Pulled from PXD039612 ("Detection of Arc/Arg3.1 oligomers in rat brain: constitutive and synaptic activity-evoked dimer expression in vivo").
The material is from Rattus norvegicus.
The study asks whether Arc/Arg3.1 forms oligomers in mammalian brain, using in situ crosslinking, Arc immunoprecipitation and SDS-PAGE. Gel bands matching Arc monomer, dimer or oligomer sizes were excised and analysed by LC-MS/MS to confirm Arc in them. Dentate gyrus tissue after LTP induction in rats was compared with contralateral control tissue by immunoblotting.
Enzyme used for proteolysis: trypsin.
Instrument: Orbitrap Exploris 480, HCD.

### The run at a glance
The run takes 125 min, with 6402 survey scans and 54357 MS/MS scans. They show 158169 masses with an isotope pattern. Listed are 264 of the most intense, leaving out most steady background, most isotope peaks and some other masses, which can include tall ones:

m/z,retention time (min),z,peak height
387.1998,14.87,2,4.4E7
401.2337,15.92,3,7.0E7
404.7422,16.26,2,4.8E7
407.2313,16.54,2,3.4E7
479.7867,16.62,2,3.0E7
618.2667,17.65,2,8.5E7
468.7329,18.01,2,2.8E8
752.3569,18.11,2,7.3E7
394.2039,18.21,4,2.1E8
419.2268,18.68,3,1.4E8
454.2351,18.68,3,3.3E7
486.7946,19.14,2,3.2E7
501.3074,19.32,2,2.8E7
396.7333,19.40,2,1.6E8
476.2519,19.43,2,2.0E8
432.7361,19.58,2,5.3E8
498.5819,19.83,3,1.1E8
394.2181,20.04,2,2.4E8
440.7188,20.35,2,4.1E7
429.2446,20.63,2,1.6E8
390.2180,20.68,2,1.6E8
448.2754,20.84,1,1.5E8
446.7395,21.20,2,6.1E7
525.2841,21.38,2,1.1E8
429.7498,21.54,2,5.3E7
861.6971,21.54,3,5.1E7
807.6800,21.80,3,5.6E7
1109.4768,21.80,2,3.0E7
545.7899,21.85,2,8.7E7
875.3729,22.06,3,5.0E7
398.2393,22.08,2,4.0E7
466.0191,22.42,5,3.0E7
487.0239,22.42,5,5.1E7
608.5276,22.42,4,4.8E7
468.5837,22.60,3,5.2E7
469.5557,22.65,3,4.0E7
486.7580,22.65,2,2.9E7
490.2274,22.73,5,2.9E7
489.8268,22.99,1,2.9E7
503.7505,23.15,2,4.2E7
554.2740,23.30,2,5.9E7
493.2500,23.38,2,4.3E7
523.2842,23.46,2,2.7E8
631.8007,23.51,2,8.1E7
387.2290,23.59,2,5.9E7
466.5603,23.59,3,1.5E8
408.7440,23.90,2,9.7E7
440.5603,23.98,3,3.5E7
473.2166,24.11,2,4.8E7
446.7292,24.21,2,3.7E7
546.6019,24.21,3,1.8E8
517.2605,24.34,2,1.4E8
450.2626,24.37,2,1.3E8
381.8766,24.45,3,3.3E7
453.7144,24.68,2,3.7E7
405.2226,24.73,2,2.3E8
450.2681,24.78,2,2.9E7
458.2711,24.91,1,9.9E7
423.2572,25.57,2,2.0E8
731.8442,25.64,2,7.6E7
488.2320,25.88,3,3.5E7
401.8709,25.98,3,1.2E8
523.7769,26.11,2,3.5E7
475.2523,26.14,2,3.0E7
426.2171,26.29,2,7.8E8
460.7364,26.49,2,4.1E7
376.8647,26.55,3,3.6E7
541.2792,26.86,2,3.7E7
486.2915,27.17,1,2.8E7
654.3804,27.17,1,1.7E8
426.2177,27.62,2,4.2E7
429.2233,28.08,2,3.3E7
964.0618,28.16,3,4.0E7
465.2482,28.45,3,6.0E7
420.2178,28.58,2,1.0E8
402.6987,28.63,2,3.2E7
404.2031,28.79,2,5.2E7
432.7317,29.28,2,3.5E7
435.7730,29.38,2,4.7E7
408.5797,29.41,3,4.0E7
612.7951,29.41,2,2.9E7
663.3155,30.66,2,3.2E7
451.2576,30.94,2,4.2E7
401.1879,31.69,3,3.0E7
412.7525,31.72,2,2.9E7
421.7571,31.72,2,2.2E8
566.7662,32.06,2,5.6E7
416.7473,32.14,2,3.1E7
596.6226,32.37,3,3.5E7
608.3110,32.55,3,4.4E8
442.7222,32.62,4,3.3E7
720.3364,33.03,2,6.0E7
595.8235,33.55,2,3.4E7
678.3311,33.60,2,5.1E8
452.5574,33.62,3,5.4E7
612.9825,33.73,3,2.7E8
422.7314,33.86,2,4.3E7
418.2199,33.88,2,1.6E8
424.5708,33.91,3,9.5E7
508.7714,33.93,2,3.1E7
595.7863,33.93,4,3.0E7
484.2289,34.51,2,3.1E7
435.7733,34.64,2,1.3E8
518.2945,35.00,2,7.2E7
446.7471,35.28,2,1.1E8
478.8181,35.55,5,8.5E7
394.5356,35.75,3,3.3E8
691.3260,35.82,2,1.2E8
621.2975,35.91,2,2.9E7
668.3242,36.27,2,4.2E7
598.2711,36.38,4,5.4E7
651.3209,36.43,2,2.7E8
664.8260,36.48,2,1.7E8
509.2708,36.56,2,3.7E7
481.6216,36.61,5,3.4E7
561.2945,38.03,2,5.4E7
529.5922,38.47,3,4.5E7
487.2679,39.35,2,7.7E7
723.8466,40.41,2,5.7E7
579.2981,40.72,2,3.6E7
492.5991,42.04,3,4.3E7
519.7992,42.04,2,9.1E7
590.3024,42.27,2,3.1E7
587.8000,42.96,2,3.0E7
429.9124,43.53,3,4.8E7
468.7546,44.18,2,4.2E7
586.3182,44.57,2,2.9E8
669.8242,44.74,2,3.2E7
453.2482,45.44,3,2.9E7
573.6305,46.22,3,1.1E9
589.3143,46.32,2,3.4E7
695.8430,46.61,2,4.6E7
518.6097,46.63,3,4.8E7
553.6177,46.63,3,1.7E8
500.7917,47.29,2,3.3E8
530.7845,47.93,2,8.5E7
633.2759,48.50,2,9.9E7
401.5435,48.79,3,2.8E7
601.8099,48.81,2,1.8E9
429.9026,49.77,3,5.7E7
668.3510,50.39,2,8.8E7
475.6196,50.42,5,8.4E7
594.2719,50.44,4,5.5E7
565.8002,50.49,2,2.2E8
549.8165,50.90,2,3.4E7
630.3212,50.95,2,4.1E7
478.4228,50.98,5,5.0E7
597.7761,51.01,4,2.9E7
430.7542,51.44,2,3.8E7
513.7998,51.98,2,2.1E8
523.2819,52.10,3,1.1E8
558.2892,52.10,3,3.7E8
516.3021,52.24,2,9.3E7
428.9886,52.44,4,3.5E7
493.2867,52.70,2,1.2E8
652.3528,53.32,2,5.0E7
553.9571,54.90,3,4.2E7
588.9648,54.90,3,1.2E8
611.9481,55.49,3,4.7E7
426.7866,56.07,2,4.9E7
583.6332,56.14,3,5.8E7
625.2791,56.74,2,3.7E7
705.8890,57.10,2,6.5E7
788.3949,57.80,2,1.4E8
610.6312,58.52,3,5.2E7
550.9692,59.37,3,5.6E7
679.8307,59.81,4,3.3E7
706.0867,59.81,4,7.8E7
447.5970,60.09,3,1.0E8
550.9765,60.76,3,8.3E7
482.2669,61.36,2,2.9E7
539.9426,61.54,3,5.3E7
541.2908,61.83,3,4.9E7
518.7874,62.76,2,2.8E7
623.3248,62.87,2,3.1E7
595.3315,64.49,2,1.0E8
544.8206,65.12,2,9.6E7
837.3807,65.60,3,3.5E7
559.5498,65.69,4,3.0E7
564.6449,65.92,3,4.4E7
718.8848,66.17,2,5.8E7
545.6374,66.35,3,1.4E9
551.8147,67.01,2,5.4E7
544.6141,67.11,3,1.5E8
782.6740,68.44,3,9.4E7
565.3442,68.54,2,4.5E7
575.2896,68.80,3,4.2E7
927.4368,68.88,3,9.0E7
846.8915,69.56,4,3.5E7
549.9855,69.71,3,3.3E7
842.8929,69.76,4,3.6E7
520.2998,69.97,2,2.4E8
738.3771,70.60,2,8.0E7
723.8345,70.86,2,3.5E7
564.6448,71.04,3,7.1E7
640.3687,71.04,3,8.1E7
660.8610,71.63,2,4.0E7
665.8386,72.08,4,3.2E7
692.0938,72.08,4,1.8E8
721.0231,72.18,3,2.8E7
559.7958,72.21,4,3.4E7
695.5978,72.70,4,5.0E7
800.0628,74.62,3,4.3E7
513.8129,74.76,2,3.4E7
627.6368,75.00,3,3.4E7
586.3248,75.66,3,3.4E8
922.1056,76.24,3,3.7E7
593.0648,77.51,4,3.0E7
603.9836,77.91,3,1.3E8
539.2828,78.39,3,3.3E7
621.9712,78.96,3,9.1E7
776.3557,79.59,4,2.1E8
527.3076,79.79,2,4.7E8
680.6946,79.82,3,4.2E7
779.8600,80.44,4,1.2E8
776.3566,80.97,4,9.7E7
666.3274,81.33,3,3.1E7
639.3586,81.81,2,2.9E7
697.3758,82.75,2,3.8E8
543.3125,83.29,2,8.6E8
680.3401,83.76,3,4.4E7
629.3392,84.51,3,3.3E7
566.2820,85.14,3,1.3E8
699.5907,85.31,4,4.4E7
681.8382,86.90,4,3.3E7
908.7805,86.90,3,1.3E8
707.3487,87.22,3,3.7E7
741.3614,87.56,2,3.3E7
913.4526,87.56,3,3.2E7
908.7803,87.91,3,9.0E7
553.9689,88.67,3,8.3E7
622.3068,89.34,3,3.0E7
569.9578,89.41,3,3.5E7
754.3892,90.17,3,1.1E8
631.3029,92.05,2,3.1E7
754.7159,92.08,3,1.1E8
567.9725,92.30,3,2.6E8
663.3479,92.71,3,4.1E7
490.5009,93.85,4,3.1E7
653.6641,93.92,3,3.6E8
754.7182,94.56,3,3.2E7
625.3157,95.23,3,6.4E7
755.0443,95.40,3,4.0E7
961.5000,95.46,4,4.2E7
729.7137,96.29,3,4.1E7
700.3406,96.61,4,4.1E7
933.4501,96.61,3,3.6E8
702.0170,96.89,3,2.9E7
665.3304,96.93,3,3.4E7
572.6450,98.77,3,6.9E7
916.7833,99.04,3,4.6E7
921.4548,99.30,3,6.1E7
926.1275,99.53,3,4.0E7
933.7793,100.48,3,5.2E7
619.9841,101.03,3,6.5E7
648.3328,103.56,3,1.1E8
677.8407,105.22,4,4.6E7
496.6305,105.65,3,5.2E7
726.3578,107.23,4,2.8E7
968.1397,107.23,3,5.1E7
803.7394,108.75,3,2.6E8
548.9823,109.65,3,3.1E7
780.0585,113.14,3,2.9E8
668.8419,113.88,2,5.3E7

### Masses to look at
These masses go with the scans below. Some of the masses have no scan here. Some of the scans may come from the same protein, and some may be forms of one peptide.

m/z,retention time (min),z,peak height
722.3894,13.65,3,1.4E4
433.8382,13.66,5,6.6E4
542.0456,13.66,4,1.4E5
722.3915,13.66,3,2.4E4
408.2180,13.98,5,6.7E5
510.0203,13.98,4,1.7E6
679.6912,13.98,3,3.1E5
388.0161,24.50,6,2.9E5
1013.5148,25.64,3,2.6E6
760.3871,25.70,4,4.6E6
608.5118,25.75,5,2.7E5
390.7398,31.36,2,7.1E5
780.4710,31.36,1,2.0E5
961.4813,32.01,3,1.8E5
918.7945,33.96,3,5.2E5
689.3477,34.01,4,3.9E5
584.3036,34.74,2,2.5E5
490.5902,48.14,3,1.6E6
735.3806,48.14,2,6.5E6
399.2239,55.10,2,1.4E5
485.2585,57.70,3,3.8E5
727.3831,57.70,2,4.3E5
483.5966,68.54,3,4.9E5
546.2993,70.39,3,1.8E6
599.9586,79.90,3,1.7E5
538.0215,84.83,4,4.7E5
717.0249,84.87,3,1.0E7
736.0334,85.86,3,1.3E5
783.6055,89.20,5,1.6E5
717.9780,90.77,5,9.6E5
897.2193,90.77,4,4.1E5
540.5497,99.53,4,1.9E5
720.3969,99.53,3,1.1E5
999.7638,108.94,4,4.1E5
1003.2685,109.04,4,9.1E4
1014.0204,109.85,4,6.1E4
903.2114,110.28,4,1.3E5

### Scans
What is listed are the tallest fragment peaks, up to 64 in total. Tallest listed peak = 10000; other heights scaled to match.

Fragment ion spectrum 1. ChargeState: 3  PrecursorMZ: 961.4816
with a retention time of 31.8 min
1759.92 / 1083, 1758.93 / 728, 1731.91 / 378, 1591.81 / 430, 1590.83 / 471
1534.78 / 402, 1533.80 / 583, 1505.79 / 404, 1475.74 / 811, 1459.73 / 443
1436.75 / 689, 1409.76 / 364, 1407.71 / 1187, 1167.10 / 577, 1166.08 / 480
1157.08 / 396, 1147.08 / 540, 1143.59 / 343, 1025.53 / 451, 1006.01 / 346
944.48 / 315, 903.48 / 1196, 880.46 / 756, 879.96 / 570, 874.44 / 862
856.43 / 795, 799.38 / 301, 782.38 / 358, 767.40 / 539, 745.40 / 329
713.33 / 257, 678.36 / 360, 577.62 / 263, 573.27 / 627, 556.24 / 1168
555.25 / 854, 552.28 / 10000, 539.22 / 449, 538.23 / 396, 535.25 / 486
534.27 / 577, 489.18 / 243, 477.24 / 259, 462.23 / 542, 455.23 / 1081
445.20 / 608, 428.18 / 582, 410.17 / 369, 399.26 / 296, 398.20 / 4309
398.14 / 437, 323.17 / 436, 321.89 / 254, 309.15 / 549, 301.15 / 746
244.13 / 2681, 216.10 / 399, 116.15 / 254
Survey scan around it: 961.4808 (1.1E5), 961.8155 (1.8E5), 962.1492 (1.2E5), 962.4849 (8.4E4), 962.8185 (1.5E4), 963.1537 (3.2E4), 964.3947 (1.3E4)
Assignment: QTSQQPAGPPAQQRPPPQGGPPQPGPGPQ
Probability correct: 90%
Protein: Synapsin-1 (Syn1, P09951)
Peak identities: int SQ at 216.10, y2 at 244.13, y3 at 301.15, int GGPP at 309.15, int PPQ at 323.17, y4 at 398.20, b4-NH3 at 428.18, b4 at 445.20, y5 at 455.23, int PPPQG at 477.24, int PPPQGG at 534.27, y6-NH3 at 535.25, y6 at 552.28, b5-H2O at 555.25, b5-NH3 at 556.24, b5 at 573.27, y9 at 874.44, y24-NH3++ at 1147.08, b23-H2O++ at 1157.08, b23++ at 1166.08, y15 at 1407.71, b14 at 1475.74

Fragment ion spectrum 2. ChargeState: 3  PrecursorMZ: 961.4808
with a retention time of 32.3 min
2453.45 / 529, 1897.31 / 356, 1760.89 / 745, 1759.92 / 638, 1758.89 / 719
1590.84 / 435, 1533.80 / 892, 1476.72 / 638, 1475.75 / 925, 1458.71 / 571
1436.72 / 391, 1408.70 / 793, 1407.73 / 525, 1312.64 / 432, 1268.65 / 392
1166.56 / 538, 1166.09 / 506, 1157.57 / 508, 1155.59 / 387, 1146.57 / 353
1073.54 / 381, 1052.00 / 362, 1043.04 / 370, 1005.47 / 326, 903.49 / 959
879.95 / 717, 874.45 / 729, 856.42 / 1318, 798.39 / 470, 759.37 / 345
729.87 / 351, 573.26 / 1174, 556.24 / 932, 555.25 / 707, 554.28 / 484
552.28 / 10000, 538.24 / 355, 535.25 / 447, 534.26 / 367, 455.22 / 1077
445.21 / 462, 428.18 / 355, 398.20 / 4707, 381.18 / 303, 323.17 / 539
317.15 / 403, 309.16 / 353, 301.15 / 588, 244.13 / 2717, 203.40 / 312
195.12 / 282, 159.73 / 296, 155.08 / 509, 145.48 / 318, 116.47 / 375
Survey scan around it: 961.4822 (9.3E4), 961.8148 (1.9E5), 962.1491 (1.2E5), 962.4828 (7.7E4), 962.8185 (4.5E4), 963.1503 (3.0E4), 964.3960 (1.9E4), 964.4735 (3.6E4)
Same precursor as scan 1. Recurring here: scan 1's b14, b23++, y2, y3, y4, y5, y6 and y9.
Assignment: QTSQQPAGPPAQQRPPPQGGPPQPGPGPQ
Probability correct: 90%
Protein: Synapsin-1 (Syn1, P09951)
Peak identities: int GP at 155.08, y2 at 244.13, y3 at 301.15, int GGPP at 309.16, b3 at 317.15, int PPQ at 323.17, y4-NH3 at 381.18, y4 at 398.20, b4-NH3 at 428.18, b4 at 445.21, y5 at 455.22, int PPPQGG at 534.26, y6-NH3 at 535.25, y6 at 552.28, b5-H2O at 555.25, b5-NH3 at 556.24, b5 at 573.26, b14-NH3++ at 729.87, b8 at 798.39, y9 at 874.45, y21++ at 1043.04, y24++ at 1155.59, b23-NH3++ at 1157.57, b23++ at 1166.09, b14-NH3 at 1458.71, b14 at 1475.75

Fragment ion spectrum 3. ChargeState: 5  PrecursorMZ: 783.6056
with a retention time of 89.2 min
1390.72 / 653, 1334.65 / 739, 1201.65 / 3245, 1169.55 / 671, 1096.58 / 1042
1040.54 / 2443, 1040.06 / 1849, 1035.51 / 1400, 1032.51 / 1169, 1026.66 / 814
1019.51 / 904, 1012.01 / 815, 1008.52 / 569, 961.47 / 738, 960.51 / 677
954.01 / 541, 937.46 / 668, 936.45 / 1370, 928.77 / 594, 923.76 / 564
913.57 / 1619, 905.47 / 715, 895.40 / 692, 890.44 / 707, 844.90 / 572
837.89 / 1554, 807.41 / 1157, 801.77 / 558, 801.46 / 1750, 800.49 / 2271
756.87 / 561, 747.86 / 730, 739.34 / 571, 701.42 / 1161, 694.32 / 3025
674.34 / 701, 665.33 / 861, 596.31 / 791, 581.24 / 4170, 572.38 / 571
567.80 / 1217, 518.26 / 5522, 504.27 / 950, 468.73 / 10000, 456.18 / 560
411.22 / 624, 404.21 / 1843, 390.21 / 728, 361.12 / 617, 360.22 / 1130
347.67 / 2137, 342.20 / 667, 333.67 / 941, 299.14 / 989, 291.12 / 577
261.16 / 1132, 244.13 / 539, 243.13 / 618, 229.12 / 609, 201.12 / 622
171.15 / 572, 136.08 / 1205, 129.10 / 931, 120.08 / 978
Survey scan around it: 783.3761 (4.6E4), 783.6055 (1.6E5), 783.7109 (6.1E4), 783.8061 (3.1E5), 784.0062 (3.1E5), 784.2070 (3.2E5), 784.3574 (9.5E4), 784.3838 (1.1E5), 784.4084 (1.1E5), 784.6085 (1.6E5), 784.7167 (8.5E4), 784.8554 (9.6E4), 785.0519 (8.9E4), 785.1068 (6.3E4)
Assignment: DGRDHIIEVVGSSM[Oxidation]PLIGDHQDEDKQLIVELVVNK
Probability correct: 99%
Protein: Synapsin-1 (Syn1, P09951)
Peak identities: y1-H2O at 129.10, int EV-CO at 201.12, int EV at 229.12, int IE at 243.13, y2-NH3 at 244.13, y2 at 261.16, b5++ at 291.12, y6-H2O++ at 342.20, b6++ at 347.67, y3 at 360.22, b7++ at 404.21, b8++ at 468.73, b9++ at 518.26, b10++ at 567.80, y5 at 572.38, b5 at 581.24, b11++ at 596.31, b13-H2O++ at 674.34, b6 at 694.32, y6 at 701.42, b14-H2O++ at 747.86, b14++ at 756.87, y7 at 800.49, b7 at 807.41, y8 at 913.57, b8 at 936.45, y16++ at 954.01, y26+++ at 960.51, y9 at 1026.66, b9 at 1035.51, y18++ at 1040.06, y19++ at 1096.58, y21++ at 1201.65, y25++ at 1390.72

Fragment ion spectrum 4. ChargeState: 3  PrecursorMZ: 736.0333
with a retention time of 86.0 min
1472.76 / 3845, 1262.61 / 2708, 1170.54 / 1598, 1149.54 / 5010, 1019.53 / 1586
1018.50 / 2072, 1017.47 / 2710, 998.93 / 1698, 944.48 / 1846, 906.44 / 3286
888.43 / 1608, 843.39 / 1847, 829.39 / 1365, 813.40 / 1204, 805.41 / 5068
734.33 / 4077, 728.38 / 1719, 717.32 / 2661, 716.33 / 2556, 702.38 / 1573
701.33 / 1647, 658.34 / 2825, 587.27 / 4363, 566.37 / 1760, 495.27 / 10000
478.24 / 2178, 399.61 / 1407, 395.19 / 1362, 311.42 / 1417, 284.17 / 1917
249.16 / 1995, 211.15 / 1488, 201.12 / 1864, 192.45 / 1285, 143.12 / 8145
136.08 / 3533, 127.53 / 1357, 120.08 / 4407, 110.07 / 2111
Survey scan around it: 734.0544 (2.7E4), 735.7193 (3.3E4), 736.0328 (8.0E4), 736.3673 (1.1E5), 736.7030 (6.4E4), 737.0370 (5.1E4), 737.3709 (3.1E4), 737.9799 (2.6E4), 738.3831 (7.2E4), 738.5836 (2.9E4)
Assignment: [Carbamidomethyl]-LGTEEFPLIDQTFYPNHK
Probability correct: 70%
Protein: Synapsin-1 (Syn1, P09951), if the peptide is right
Peak identities: imm H at 110.07, imm F at 120.08, imm Y at 136.08, a1 at 143.12, int PL at 211.15, y2 at 284.17, y4-NH3 at 478.24, y4 at 495.27, b5 at 587.27, y5 at 658.34, b6-H2O at 716.33, y12-NH3++ at 728.38, b6 at 734.33, y6 at 805.41, y7-H2O at 888.43, y7 at 906.44, b8 at 944.48, y8-NH3 at 1017.47, y17++ at 1018.50, y9 at 1149.54, y10 at 1262.61, y12 at 1472.76

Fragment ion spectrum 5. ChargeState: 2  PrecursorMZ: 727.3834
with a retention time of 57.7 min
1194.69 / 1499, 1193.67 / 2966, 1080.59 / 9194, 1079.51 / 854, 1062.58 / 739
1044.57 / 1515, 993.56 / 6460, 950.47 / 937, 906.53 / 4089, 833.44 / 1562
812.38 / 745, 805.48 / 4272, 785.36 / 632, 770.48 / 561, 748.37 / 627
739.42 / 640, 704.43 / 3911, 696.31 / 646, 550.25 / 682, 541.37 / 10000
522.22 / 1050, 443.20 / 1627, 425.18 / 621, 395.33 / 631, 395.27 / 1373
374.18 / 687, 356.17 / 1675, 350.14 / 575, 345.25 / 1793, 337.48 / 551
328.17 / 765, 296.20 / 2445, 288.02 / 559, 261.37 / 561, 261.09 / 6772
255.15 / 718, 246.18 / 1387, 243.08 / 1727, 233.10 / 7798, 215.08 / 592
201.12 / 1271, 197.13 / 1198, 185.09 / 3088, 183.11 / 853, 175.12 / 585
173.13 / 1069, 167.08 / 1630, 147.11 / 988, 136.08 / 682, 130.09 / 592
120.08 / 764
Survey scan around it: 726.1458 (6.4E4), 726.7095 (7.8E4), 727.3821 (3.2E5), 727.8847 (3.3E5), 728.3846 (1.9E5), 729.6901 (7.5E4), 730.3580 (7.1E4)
Assignment: EMLSSTTYPVVVK
Probability correct: 99%
Protein: Synapsin-1 (Syn1, P09951)
Peak identities: y1-NH3 at 130.09, imm Y at 136.08, y1 at 147.11, int LS-CO at 173.13, int LS-H2O at 183.11, int PV at 197.13, int LS at 201.12, a2 at 233.10, b2-H2O at 243.08, y2 at 246.18, b2 at 261.09, int PVV at 296.20, y3 at 345.25, b3-H2O at 356.17, b3 at 374.18, int PVVV at 395.27, b4-H2O at 443.20, y5 at 541.37, y6 at 704.43, y7 at 805.48, y8 at 906.53, y9 at 993.56, y10-H2O at 1062.58, y10 at 1080.59

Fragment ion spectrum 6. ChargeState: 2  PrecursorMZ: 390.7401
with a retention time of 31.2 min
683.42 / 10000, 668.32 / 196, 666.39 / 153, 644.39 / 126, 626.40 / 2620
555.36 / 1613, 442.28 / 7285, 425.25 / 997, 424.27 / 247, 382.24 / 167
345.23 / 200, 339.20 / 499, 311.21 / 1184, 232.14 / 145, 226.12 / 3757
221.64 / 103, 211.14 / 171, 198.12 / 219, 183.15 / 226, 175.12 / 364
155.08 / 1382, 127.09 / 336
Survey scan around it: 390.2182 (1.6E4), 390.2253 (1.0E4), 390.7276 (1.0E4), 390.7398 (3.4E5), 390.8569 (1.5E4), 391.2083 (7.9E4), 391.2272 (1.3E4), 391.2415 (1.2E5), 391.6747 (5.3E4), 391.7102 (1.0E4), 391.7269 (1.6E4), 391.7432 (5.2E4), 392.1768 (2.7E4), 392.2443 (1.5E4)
Assignment: PGALPLGR
Probability correct: 99%
Protein: Synapsin-1 (Syn1, P09951)
Peak identities: a2 at 127.09, b2 at 155.08, y1 at 175.12, int LP-CO at 183.15, a3 at 198.12, int LP at 211.14, y4++ at 221.64, b3 at 226.12, y2 at 232.14, a4 at 311.21, b4 at 339.20, y3 at 345.23, y4-H2O at 424.27, y4-NH3 at 425.25, y4 at 442.28, y5 at 555.36, y6 at 626.40, y7-NH3 at 666.39, y7 at 683.42

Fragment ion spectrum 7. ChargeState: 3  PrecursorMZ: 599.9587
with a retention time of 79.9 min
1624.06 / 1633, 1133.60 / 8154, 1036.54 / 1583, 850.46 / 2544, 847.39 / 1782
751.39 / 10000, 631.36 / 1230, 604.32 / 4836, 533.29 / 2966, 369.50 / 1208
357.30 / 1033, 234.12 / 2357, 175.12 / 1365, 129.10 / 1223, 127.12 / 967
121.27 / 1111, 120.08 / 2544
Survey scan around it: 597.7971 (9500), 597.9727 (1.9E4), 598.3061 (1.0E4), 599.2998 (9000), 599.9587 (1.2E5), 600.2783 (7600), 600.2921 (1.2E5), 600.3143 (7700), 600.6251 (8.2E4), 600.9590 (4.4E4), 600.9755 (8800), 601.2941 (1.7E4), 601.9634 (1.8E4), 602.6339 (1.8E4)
Assignment: NFC[Carbamidomethyl]DKPWVFAQMVR
Probability correct: 99%
Protein: Synapsin-1 (Syn1, P09951)
Peak identities: imm F at 120.08, y1 at 175.12, a2 at 234.12, y4 at 533.29, y5 at 604.32, y6 at 751.39, y7 at 850.46, y8 at 1036.54, y9 at 1133.60

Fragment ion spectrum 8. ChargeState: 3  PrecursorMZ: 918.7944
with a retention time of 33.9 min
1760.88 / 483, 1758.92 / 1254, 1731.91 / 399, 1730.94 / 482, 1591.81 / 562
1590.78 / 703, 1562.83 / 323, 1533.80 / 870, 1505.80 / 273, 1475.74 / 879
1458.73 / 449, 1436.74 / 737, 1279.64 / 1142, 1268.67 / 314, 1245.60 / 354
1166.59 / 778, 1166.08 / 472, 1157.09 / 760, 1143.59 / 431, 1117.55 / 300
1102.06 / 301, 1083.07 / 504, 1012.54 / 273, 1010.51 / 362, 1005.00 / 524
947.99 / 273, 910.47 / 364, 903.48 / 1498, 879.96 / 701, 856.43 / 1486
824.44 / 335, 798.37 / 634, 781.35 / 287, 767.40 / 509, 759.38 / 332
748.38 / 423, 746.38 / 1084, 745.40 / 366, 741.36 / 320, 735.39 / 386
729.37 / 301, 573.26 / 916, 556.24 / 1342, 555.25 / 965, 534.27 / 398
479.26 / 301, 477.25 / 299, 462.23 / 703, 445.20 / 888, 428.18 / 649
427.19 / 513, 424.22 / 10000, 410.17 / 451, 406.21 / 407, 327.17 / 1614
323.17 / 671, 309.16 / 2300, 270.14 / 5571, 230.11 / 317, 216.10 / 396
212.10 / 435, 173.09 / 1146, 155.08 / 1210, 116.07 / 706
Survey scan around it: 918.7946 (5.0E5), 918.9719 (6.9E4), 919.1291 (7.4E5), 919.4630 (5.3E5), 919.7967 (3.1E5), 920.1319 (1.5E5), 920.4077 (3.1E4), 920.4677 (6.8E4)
Against scan 2, the neutral mass is about 128.06 Da lighter. The peaks in common include that scan's b4, b5, b8, b14 and b23++. Shifted by that mass: scan 2's y2 to 116.07 (y1 here), y3 to 173.09 (y2 here), y4 to 270.14 (y3 here), y5 to 327.17 (y4 here), y6 to 424.22 (y5 here).
Assignment: QTSQQPAGPPAQQRPPPQGGPPQPGPGP
Probability correct: 99%
Protein: Synapsin-1 (Syn1, P09951)
Peak identities: y1 at 116.07, y2-H2O at 155.08, y2 at 173.09, b2-H2O at 212.10, int SQ at 216.10, b2 at 230.11, y3 at 270.14, y4-H2O at 309.16, int PPQ at 323.17, y4 at 327.17, y5 at 424.22, b4-H2O at 427.19, b4-NH3 at 428.18, b4 at 445.20, int PPPQG at 477.25, int PPPQGG at 534.27, b5-H2O at 555.25, b5-NH3 at 556.24, b5 at 573.26, b7 at 741.36, y8 at 746.38, b8-NH3 at 781.35, b8 at 798.37, b20++ at 1005.00, b22++ at 1102.06, b23-H2O++ at 1157.09, b23++ at 1166.08, b23++ isotope at 1166.59, y14 at 1279.64, b14 at 1475.74

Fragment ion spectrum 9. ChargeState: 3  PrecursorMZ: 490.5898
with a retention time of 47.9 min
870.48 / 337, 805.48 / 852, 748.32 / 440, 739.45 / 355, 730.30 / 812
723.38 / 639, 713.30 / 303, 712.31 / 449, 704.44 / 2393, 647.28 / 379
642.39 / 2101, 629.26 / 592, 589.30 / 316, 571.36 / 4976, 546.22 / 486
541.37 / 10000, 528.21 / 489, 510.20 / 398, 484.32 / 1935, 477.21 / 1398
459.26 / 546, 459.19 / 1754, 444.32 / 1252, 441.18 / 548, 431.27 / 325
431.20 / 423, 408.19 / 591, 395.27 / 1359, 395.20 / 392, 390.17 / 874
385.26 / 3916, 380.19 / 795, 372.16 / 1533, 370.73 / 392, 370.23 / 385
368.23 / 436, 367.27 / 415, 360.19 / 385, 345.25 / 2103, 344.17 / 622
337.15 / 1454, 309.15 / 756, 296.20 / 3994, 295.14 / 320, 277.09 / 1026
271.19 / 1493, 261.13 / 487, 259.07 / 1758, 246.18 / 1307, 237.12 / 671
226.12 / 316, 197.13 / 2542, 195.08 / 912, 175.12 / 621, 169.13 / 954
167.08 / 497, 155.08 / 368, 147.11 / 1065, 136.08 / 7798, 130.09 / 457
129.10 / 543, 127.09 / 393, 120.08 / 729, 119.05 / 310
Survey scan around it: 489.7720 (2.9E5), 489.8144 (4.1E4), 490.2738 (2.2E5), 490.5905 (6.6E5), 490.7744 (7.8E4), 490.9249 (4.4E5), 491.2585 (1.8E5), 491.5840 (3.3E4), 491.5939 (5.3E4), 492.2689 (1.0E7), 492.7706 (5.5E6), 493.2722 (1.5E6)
Compared with scan 5, this peptide measures about 16.00 Da heavier. Shared peaks include that scan's y1, y2, y3, y5, y6 and y7. Moved by the same mass: scan 5's b2 to 277.09, b3 to 390.17.
Assignment: EM[Oxidation]LSSTTYPVVVK
Probability correct: 99%
Protein: Synapsin-1 (Syn1, P09951)
Peak identities: y1-H2O at 129.10, y1-NH3 at 130.09, imm Y at 136.08, y1 at 147.11, int PV-CO at 169.13, int PV at 197.13, y2 at 246.18, b2-H2O at 259.07, int M[Oxidation]L at 261.13, y5++ at 271.19, b2 at 277.09, int PVV at 296.20, y3 at 345.25, b3-H2O at 372.16, b3 at 390.17, int PVVV at 395.27, y4 at 444.32, b4-H2O at 459.19, int YPVV at 459.26, b4 at 477.21, y5 at 541.37, b5-H2O at 546.22, b6-H2O at 647.28, y6 at 704.44, b7-H2O at 748.32, y7 at 805.48

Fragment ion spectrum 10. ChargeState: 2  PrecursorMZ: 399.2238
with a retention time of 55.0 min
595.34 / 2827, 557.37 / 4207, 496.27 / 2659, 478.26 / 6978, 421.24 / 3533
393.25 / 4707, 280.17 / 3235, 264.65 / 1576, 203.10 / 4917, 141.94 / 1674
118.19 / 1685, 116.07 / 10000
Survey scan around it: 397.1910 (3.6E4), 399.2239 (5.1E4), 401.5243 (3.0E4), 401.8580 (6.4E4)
Assignment: EPVLGVSP
Probability correct: 90%
Protein: Gamma-aminobutyric acid receptor subunit alpha-2 (Gabra2, P23576)
Peak identities: y1 at 116.07, y2 at 203.10, b4-H2O at 421.24, b5-H2O at 478.26, b5 at 496.27, b6 at 595.34

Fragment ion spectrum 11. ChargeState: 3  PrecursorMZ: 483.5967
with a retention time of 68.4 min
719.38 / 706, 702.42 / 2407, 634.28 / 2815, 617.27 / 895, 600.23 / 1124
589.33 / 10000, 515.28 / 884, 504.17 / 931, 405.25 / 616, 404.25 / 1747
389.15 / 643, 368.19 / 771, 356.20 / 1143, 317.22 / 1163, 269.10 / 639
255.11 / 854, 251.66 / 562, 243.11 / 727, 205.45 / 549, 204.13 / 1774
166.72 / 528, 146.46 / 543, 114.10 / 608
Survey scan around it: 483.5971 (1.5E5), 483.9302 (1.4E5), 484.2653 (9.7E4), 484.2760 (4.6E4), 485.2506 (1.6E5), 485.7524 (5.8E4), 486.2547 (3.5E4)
Assignment: LNQYDLLGQSIGK
Probability correct: 99%
Protein: Gamma-aminobutyric acid receptor subunit alpha-2 (Gabra2, P23576)
Peak identities: y2 at 204.13, int NQ at 243.11, y3 at 317.22, b3 at 356.20, y4 at 404.25, y5-NH3 at 515.28, y6 at 589.33, b5-NH3 at 617.27, b5 at 634.28, y7 at 702.42

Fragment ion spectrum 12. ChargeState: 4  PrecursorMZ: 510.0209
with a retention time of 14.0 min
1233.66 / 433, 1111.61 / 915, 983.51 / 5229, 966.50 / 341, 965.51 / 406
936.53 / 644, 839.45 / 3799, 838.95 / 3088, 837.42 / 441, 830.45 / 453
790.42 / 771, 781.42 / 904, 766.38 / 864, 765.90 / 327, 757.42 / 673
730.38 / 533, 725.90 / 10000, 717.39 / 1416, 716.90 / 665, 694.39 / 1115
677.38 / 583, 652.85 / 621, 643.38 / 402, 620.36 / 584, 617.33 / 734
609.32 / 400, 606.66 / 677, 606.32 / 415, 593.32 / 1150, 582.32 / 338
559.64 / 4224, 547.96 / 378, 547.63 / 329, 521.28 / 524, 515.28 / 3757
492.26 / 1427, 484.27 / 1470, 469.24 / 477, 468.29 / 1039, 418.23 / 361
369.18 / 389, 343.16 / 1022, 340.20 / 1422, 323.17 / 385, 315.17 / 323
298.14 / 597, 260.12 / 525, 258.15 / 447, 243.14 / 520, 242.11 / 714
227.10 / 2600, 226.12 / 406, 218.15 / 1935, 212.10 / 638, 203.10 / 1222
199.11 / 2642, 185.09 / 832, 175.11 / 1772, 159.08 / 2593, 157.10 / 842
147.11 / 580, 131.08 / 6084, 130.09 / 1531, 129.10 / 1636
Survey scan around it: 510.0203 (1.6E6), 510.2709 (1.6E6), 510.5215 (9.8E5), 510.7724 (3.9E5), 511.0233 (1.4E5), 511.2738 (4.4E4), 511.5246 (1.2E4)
Assignment: SATTPEPNKKPENKPAEAK
Probability correct: 99%
Protein: Gamma-aminobutyric acid receptor subunit alpha-2 (Gabra2, P23576)
Peak identities: y1-H2O at 129.10, y1-NH3 at 130.09, a2 at 131.08, y1 at 147.11, b2 at 159.08, int TT-CO at 175.11, int TT-H2O at 185.09, int TP at 199.11, int TT at 203.10, int PN at 212.10, y2 at 218.15, int PE at 227.10, b3-H2O at 242.11, int NK at 243.14, y5++ at 258.15, b3 at 260.12, int PAE at 298.14, int PNK at 340.20, b4-H2O at 343.16, int PAEA at 369.18, y4 at 418.23, int PNKK at 468.29, int EPNK at 469.24, y13+++ at 484.27, y9++ at 492.26, y5 at 515.28, y15+++ at 559.64, y16+++ at 593.32, y11++ at 620.36, y6 at 643.38, y12++ at 677.38, int PEPNKK at 694.39, y13-H2O++ at 716.90, y13-NH3++ at 717.39, y13++ at 725.90, y7 at 757.42, y14-H2O++ at 781.42, y14++ at 790.42, y15-NH3++ at 830.45, y15++ at 838.95, y15++ isotope at 839.45, y9-H2O at 965.51, y9 at 983.51, y10 at 1111.61

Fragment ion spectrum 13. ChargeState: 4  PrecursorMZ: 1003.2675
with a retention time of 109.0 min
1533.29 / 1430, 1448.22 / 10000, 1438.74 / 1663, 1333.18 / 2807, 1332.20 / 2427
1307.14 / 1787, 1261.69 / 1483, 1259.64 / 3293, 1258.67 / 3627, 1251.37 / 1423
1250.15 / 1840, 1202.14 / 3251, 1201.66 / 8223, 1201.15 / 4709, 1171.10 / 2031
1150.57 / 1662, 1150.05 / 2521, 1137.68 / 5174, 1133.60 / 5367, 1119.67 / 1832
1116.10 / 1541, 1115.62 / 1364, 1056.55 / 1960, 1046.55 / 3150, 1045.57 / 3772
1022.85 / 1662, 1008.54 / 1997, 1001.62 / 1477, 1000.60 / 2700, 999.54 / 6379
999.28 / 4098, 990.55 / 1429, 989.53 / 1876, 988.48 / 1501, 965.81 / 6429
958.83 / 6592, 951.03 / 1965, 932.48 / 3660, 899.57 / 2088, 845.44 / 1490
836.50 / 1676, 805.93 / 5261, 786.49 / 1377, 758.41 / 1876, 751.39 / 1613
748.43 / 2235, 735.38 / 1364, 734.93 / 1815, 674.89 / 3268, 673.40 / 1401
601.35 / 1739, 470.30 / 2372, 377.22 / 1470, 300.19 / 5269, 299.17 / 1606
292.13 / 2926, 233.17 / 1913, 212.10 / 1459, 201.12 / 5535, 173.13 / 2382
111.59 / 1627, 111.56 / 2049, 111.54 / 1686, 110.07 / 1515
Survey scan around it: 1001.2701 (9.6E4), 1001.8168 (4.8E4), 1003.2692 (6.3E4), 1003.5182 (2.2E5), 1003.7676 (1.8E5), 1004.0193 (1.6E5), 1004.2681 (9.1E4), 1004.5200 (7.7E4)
Assignment: unassigned

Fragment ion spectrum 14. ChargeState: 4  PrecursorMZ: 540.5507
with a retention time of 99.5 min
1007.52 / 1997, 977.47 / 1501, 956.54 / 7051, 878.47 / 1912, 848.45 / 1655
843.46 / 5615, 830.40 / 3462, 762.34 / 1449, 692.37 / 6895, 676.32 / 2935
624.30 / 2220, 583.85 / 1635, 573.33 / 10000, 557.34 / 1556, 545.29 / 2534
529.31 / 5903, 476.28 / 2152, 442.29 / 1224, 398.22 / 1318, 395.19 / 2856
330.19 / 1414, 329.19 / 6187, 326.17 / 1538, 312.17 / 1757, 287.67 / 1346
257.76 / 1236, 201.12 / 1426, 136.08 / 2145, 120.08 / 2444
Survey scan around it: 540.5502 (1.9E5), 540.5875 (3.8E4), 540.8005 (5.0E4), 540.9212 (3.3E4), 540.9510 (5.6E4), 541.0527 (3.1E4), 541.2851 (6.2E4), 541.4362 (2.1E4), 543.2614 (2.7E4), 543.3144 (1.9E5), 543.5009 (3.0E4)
Assignment: DLEKPFLLPVESVYSIPGR
Probability correct: 90%
Protein: Elongation factor Tu, mitochondrial (Tufm, P85834)
Peak identities: imm F at 120.08, imm Y at 136.08, a2 at 201.12, y3-NH3 at 312.17, int PVE at 326.17, y3 at 329.19, y4 at 442.29, y5 at 529.31, y10-NH3++ at 545.29, y6 at 692.37, b7 at 843.46, y8 at 878.47, b8 at 956.54, y9 at 1007.52

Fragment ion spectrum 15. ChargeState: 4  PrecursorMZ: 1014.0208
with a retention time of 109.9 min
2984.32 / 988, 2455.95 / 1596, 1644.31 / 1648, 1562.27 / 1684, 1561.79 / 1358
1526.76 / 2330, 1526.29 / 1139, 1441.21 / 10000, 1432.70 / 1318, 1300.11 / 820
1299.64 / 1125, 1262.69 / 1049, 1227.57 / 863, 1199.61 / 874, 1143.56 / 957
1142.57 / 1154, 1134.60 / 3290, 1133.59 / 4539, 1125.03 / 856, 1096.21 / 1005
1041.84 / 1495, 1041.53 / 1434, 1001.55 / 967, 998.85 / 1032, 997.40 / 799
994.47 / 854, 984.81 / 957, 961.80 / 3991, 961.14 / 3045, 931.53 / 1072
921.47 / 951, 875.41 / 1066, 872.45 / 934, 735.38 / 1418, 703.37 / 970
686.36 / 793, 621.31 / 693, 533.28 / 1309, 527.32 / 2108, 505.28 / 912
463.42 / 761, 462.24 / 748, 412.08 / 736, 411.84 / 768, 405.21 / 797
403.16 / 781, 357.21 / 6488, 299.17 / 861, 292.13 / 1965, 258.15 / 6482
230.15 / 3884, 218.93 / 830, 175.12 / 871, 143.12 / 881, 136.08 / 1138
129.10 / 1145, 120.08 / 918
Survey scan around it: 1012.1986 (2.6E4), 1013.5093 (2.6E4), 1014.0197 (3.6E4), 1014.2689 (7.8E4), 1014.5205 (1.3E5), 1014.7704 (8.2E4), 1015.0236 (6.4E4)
Assignment: [Carbamidomethyl]-SLVIGLQYAGIPSVNSLHSVYNFC[Carbamidomethyl]DKPWVFAQMVR
Probability correct: 35%
Protein: Synapsin-1 (Syn1, P09951), if the peptide is right
Peak identities: imm F at 120.08, imm Y at 136.08, y1 at 175.12, a2 at 230.15, b2 at 258.15, int QY at 292.13, int GLQ at 299.17, b3 at 357.21, b5 at 527.32, y4 at 533.28, b8 at 931.53, y24+++ at 961.14, y25+++ at 998.85, y27+++ at 1041.53, y9 at 1133.59, y21++ at 1299.64, y24-NH3++ at 1432.70, y24++ at 1441.21, y27++ at 1561.79

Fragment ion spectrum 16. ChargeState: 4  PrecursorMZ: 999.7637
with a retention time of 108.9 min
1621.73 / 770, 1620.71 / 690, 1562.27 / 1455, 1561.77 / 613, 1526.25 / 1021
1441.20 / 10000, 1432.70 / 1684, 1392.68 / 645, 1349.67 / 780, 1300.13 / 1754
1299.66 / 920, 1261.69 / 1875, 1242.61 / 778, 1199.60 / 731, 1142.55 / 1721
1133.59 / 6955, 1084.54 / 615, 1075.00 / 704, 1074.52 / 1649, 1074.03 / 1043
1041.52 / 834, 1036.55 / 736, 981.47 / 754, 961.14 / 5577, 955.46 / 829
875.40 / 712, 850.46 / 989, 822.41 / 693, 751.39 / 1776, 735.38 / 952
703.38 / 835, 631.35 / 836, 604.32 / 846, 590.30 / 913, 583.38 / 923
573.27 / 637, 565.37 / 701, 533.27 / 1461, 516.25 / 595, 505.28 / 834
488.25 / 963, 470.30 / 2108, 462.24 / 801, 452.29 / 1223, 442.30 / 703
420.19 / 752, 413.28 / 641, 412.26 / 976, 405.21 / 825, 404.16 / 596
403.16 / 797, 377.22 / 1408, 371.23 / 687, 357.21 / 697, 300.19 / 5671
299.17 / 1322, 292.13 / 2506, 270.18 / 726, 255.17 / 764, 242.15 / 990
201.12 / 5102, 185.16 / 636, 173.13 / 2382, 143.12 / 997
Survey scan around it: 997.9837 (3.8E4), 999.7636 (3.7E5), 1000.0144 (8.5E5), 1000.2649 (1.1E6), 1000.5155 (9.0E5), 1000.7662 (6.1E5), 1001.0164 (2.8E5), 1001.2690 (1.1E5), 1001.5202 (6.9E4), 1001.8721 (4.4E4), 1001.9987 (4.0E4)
Against scan 7, the neutral mass is about 2198.17 Da heavier. The peaks in common include scan 7's y5, y6, y7, y8 and y9.
Assignment: SLVIGLQYAGIPSVNSLHSVYNFC[Carbamidomethyl]DKPWVFAQMVR
Probability correct: 99%
Protein: Synapsin-1 (Syn1, P09951)
Peak identities: a2 at 173.13, b2 at 201.12, int LQ at 242.15, int VIG at 270.18, int QY at 292.13, int GLQ at 299.17, b3 at 300.19, int C[Carbamidomethyl]DK at 404.16, int LQY at 405.21, int IGLQ at 412.26, b4 at 413.28, int QYAG at 420.19, a5 at 442.30, b5-H2O at 452.29, int GLQY at 462.24, b5 at 470.30, b6-H2O at 565.37, b6 at 583.38, y5 at 604.32, y10++ at 631.35, y6 at 751.39, y7 at 850.46, y24+++ at 961.14, y8 at 1036.55, y27+++ at 1041.52, y17++ at 1074.03, y9 at 1133.59, y18++ at 1142.55, y20++ at 1242.61, y10 at 1261.69, y23++ at 1392.68, y24-NH3++ at 1432.70, y24++ at 1441.20, y26++ at 1526.25, y27++ at 1561.77, y27++ isotope at 1562.27

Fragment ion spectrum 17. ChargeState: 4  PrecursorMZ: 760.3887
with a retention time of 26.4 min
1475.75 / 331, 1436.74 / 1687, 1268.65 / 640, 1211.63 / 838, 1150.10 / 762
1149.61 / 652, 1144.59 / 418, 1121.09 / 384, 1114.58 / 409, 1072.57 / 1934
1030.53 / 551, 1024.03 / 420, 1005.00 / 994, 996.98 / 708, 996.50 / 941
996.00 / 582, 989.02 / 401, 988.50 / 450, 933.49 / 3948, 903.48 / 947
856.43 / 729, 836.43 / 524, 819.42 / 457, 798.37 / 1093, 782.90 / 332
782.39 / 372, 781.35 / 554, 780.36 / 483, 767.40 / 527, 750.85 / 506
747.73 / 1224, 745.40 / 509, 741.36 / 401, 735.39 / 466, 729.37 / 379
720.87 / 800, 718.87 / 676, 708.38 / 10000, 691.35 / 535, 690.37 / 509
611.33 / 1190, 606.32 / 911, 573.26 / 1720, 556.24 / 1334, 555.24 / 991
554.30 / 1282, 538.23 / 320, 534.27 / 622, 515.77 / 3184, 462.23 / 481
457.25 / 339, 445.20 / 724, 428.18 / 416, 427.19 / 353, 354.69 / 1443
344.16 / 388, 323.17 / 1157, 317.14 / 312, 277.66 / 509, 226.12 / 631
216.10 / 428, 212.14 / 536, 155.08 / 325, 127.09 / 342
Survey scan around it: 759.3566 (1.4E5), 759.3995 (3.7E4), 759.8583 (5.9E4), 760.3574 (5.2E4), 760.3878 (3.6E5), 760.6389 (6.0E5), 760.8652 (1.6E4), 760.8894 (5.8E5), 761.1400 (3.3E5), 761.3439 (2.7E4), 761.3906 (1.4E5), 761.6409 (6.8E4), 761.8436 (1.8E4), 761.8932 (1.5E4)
Compared with scan 1, the neutral mass is about 156.10 Da heavier. The peaks in common include that scan's b4, b5 and b14. Moved by the same mass: scan 1's y3 to 457.25 (y4 here), y4 to 554.30 (y5 here), y5 to 611.33 (y6 here), y6 to 708.38 (y7 here).
Assignment: QTSQQPAGPPAQQRPPPQGGPPQPGPGPQR
Probability correct: 99%
Protein: Synapsin-1 (Syn1, P09951)
Peak identities: int GP-CO at 127.09, int GP at 155.08, int SQ at 216.10, int QP at 226.12, y5++ at 277.66, b3 at 317.14, int PPQ at 323.17, int SQQ at 344.16, y7++ at 354.69, b4-H2O at 427.19, b4-NH3 at 428.18, b4 at 445.20, y4 at 457.25, y10++ at 515.77, int PPPQGG at 534.27, y5 at 554.30, b5-NH3 at 556.24, b5 at 573.26, y6 at 611.33, y7-NH3 at 691.35, y7 at 708.38, b14-H2O++ at 729.37, b7 at 741.36, y22+++ at 747.73, b8-H2O at 780.36, b8-NH3 at 781.35, b8 at 798.37, y8-NH3 at 819.42, y8 at 836.43, y9 at 933.49, b20-H2O++ at 996.00, b20-H2O++ isotope at 996.50, b20++ at 1005.00, y20++ at 1024.03, y21++ at 1072.57, y22++ at 1121.09, y12 at 1144.59, b14 at 1475.75

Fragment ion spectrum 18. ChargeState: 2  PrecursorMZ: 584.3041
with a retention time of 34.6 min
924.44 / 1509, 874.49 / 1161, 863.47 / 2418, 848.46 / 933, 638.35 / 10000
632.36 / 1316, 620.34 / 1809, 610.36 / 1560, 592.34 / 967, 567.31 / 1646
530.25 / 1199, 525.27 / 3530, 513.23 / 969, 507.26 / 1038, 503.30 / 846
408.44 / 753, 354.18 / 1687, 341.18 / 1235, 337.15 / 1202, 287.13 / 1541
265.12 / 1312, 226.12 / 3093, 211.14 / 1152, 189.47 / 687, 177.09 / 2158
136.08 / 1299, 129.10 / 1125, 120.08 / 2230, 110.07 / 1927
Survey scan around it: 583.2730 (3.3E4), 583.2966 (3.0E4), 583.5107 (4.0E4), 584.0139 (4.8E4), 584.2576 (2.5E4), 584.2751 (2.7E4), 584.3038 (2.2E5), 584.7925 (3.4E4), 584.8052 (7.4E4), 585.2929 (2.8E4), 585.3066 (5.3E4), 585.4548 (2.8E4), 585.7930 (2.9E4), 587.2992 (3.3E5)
Assignment: LPSPTAAPQQSA
Probability correct: 90%
Protein: Synapsin-1 (Syn1, P09951)
Peak identities: y2 at 177.09, b2 at 211.14, int PQ at 226.12, y3-H2O at 287.13, int PTAA at 341.18, int PQQ at 354.18, y5-NH3 at 513.23, int PSPTAA at 525.27, y5 at 530.25, b6 at 567.31, a7 at 610.36, b7-H2O at 620.34, b7 at 638.35, b9 at 863.47

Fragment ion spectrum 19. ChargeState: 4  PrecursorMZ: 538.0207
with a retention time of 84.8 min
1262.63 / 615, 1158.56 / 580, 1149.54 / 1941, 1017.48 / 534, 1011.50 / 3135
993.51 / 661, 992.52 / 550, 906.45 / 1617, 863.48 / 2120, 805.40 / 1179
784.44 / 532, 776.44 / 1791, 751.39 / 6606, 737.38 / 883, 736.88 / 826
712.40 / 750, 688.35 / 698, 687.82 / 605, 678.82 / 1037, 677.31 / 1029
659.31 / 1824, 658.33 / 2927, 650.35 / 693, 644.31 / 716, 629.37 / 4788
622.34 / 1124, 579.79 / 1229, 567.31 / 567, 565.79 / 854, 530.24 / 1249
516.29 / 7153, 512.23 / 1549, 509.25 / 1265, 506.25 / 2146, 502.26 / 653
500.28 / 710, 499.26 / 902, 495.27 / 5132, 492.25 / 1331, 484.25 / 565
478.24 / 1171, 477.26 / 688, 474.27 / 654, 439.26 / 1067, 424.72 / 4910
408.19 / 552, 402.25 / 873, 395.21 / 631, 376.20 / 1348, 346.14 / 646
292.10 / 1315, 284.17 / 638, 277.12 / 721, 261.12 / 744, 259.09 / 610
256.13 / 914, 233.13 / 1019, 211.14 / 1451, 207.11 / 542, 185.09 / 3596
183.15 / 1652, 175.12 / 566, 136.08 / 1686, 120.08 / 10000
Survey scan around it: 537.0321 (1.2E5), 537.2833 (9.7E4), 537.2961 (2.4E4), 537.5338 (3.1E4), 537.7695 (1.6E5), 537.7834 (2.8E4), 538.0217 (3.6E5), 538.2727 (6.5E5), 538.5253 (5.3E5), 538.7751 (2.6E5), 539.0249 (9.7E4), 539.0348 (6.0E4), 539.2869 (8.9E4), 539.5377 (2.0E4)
Assignment: LGTEEFPLIDQTFYPNHK
Probability correct: 99%
Protein: Synapsin-1 (Syn1, P09951)
Peak identities: imm F at 120.08, imm Y at 136.08, y2 at 284.17, int FYP at 408.19, int PLID at 439.26, y4-H2O at 477.26, y4-NH3 at 478.24, y4 at 495.27, y8-NH3++ at 509.25, b5-H2O at 512.23, b5 at 530.24, int PLIDQ at 567.31, y5 at 658.33, b6-H2O at 659.31, b6 at 677.31, y11++ at 688.35, y12++ at 736.88, y12++ isotope at 737.38, y6 at 805.40, y7 at 906.45, y8-NH3 at 1017.48, y9 at 1149.54, y10 at 1262.63

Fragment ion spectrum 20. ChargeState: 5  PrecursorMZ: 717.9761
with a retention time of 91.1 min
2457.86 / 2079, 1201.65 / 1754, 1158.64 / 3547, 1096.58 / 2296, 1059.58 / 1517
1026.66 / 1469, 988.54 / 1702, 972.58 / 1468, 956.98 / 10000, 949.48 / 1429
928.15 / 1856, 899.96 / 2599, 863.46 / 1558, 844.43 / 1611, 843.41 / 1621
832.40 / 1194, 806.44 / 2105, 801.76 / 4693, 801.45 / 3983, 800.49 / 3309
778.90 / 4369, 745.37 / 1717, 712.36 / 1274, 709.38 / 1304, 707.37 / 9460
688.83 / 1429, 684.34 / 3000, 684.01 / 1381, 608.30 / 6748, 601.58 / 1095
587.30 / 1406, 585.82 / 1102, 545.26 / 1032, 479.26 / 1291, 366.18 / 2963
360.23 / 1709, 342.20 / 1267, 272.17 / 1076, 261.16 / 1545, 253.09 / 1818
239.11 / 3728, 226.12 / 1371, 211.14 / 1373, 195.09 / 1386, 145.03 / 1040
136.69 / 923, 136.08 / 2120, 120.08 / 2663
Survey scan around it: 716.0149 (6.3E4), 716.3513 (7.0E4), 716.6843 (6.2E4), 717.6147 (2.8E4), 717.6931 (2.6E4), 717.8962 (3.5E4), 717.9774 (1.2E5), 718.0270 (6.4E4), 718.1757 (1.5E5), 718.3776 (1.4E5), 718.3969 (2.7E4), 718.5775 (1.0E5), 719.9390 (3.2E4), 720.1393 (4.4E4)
Compared with scan 3, the neutral mass is about 328.15 Da lighter. Shared peaks include scan 3's y2, y3, y7, y9, y19++ and y21++. Moved by the same mass: that scan's b5 to 253.09 (b2 here), b6 to 366.18 (b3 here), b7 to 479.26 (b4 here), b8 to 608.30 (b5 here), b9 to 707.37 (b6 here).
Assignment: DHIIEVVGSSM[Oxidation]PLIGDHQDEDKQLIVELVVNK
Probability correct: 90%
Protein: Synapsin-1 (Syn1, P09951)
Peak identities: b2 at 253.09, y2 at 261.16, int IEV at 342.20, y3 at 360.23, b3 at 366.18, b4 at 479.26, b5 at 608.30, b6 at 707.37, y7 at 800.49, y21+++ at 801.45, b7 at 806.44, b8 at 863.46, y9 at 1026.66, y19++ at 1096.58, y21++ at 1201.65

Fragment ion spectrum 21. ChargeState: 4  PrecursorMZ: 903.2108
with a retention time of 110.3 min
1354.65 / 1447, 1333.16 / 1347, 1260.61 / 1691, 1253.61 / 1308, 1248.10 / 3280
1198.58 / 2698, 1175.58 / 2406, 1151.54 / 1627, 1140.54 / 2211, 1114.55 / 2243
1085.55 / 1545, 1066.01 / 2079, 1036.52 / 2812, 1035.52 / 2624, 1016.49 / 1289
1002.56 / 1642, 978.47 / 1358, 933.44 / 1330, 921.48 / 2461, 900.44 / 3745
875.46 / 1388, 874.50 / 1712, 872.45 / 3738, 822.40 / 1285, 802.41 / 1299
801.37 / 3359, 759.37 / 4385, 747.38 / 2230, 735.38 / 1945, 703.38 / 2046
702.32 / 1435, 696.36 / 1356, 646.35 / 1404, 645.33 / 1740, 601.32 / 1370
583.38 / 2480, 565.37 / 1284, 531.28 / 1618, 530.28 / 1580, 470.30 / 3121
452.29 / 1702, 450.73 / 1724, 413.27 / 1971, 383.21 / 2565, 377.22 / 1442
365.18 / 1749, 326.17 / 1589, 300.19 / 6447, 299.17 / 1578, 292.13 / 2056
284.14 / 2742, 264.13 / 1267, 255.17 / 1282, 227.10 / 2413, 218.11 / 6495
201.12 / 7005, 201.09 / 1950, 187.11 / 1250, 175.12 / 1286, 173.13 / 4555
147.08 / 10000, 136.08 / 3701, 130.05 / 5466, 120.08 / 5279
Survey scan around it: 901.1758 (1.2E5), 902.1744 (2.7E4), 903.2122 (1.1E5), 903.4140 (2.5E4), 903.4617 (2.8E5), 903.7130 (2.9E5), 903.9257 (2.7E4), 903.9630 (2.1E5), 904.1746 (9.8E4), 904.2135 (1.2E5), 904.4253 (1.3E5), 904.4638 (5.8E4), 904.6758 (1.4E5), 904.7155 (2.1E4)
Compared with scan 16, the neutral mass is about 386.21 Da lighter. Recurring here: that scan's b2, b3, b4, b5 and b6. Moved by the same mass, divided by the ion's charge: scan 16's y5 to 218.11 (y2 here), y6 to 365.18 (y3 here), y9 to 747.38 (y6 here), y24++ to 1248.10 (y21++ here), y26++ to 1333.16 (y23++ here).
Assignment: SLVIGLQYAGIPSVNSLHSVYNFC[Carbamidomethyl]DKPWVFAQ
Probability correct: 90%
Protein: Synapsin-1 (Syn1, P09951)
Peak identities: imm F at 120.08, y1-NH3 at 130.05, imm Y at 136.08, y1 at 147.08, a2 at 173.13, int SV at 187.11, y2-NH3 at 201.09, b2 at 201.12, y2 at 218.11, int QY-CO at 264.13, int PW at 284.14, int QY at 292.13, int GLQ at 299.17, b3 at 300.19, y3 at 365.18, int PWV at 383.21, b4 at 413.27, b5-H2O at 452.29, b5 at 470.30, b6-H2O at 565.37, b6 at 583.38, int PWVFA at 601.32, y6 at 747.38, b8 at 874.50, b10 at 1002.56, y21++ at 1248.10, y23++ at 1333.16

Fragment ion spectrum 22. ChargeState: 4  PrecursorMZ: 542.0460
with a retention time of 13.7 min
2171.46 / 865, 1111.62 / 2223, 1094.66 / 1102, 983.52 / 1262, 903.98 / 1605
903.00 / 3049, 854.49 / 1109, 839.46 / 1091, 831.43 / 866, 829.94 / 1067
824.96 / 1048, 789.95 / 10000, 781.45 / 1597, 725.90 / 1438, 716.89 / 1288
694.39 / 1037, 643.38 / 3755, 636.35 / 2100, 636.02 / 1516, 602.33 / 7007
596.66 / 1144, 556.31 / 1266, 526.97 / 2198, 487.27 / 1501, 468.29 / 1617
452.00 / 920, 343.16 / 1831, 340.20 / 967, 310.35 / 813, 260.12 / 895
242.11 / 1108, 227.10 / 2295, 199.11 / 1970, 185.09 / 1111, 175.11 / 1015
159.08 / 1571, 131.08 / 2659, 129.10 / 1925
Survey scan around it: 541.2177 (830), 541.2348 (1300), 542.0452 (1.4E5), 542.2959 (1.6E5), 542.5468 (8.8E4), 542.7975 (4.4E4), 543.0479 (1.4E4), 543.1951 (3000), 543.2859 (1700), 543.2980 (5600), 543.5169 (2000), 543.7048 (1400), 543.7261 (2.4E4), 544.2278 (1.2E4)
Relative to scan 12, the neutral mass is about 128.10 Da heavier. Shared peaks include that scan's b2 and b3. Shifted by that mass, divided by the ion's charge: scan 12's y5 to 643.38 (y6 here), y9 to 1111.62 (y10 here), y9++ to 556.31 (y10++ here), y13++ to 789.95 (y14++ here), y13+++ to 526.97 (y14+++ here).
Assignment: SATTPEPNKKPENKPAEAKK
Probability correct: 90%
Protein: Gamma-aminobutyric acid receptor subunit alpha-2 (Gabra2, P23576)
Peak identities: y1-H2O at 129.10, a2 at 131.08, b2 at 159.08, int TP at 199.11, int PE at 227.10, b3-H2O at 242.11, b3 at 260.12, int PNK at 340.20, b4-H2O at 343.16, int PNKK at 468.29, y14+++ at 526.97, y10++ at 556.31, y16+++ at 602.33, y17+++ at 636.02, y17+++ isotope at 636.35, y6 at 643.38, int PEPNKK at 694.39, y14-NH3++ at 781.45, y14++ at 789.95, y15++ at 854.49, y16++ at 903.00, y10 at 1111.62

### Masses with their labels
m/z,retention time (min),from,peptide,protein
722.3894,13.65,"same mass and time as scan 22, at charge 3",SATTPEPNKKPENKPAEAKK,Gabra2
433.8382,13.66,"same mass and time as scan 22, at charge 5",SATTPEPNKKPENKPAEAKK,Gabra2
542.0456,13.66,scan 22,SATTPEPNKKPENKPAEAKK,Gabra2
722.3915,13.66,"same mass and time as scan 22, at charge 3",SATTPEPNKKPENKPAEAKK,Gabra2
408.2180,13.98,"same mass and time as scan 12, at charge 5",SATTPEPNKKPENKPAEAK,Gabra2
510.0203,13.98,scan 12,SATTPEPNKKPENKPAEAK,Gabra2
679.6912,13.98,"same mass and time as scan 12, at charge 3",SATTPEPNKKPENKPAEAK,Gabra2
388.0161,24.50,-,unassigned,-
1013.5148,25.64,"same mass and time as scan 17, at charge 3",QTSQQPAGPPAQQRPPPQGGPPQPGPGPQR,Syn1
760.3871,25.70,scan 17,QTSQQPAGPPAQQRPPPQGGPPQPGPGPQR,Syn1
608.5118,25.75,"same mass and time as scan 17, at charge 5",QTSQQPAGPPAQQRPPPQGGPPQPGPGPQR,Syn1
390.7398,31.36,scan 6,PGALPLGR,Syn1
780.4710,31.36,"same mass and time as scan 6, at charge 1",PGALPLGR,Syn1
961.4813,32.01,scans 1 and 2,QTSQQPAGPPAQQRPPPQGGPPQPGPGPQ,Syn1
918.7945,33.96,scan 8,QTSQQPAGPPAQQRPPPQGGPPQPGPGP,Syn1
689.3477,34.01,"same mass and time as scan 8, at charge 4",QTSQQPAGPPAQQRPPPQGGPPQPGPGP,Syn1
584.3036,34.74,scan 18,LPSPTAAPQQSA,Syn1
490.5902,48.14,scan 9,EM[Oxidation]LSSTTYPVVVK,Syn1
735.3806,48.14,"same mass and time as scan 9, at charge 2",EM[Oxidation]LSSTTYPVVVK,Syn1
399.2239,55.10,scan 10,EPVLGVSP,Gabra2
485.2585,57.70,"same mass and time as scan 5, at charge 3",EMLSSTTYPVVVK,Syn1
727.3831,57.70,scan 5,EMLSSTTYPVVVK,Syn1
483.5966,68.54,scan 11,LNQYDLLGQSIGK,Gabra2
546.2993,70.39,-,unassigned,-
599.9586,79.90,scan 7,NFC[Carbamidomethyl]DKPWVFAQMVR,Syn1
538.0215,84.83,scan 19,LGTEEFPLIDQTFYPNHK,Syn1
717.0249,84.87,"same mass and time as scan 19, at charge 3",LGTEEFPLIDQTFYPNHK,Syn1
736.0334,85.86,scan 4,[Carbamidomethyl]-LGTEEFPLIDQTFYPNHK (uncertain),"Syn1, if the peptide is right"
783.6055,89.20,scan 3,DGRDHIIEVVGSSM[Oxidation]PLIGDHQDEDKQLIVELVVNK,Syn1
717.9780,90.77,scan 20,DHIIEVVGSSM[Oxidation]PLIGDHQDEDKQLIVELVVNK,Syn1
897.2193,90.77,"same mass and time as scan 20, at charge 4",DHIIEVVGSSM[Oxidation]PLIGDHQDEDKQLIVELVVNK,Syn1
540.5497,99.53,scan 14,DLEKPFLLPVESVYSIPGR,Tufm
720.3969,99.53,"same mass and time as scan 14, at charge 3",DLEKPFLLPVESVYSIPGR,Tufm
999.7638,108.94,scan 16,SLVIGLQYAGIPSVNSLHSVYNFC[Carbamidomethyl]DKPWVFAQMVR,Syn1
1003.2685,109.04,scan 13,unassigned,-
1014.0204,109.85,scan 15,[Carbamidomethyl]-SLVIGLQYAGIPSVNSLHSVYNFC[Carbamidomethyl]DKPWVFAQMVR (only a guess),"Syn1, if the peptide is right"
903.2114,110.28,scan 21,SLVIGLQYAGIPSVNSLHSVYNFC[Carbamidomethyl]DKPWVFAQ,Syn1

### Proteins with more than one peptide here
- Scans 1, 2, 3, 5, 6, 7, 8, 9, 16, 17, 18, 19, 20 and 21: 12 peptides of Synapsin-1 (Syn1, P09951). These scans cover residues 200-234, 239-269, 379-413, 437-474 and 506-517 of its 704 residues. Scans 4 and 15 may belong here too.
- Scans 10, 11, 12 and 22: 4 peptides of Gamma-aminobutyric acid receptor subunit alpha-2 (Gabra2, P23576). These scans cover residues 215-227, 390-409 and 444-451 of its 451 residues.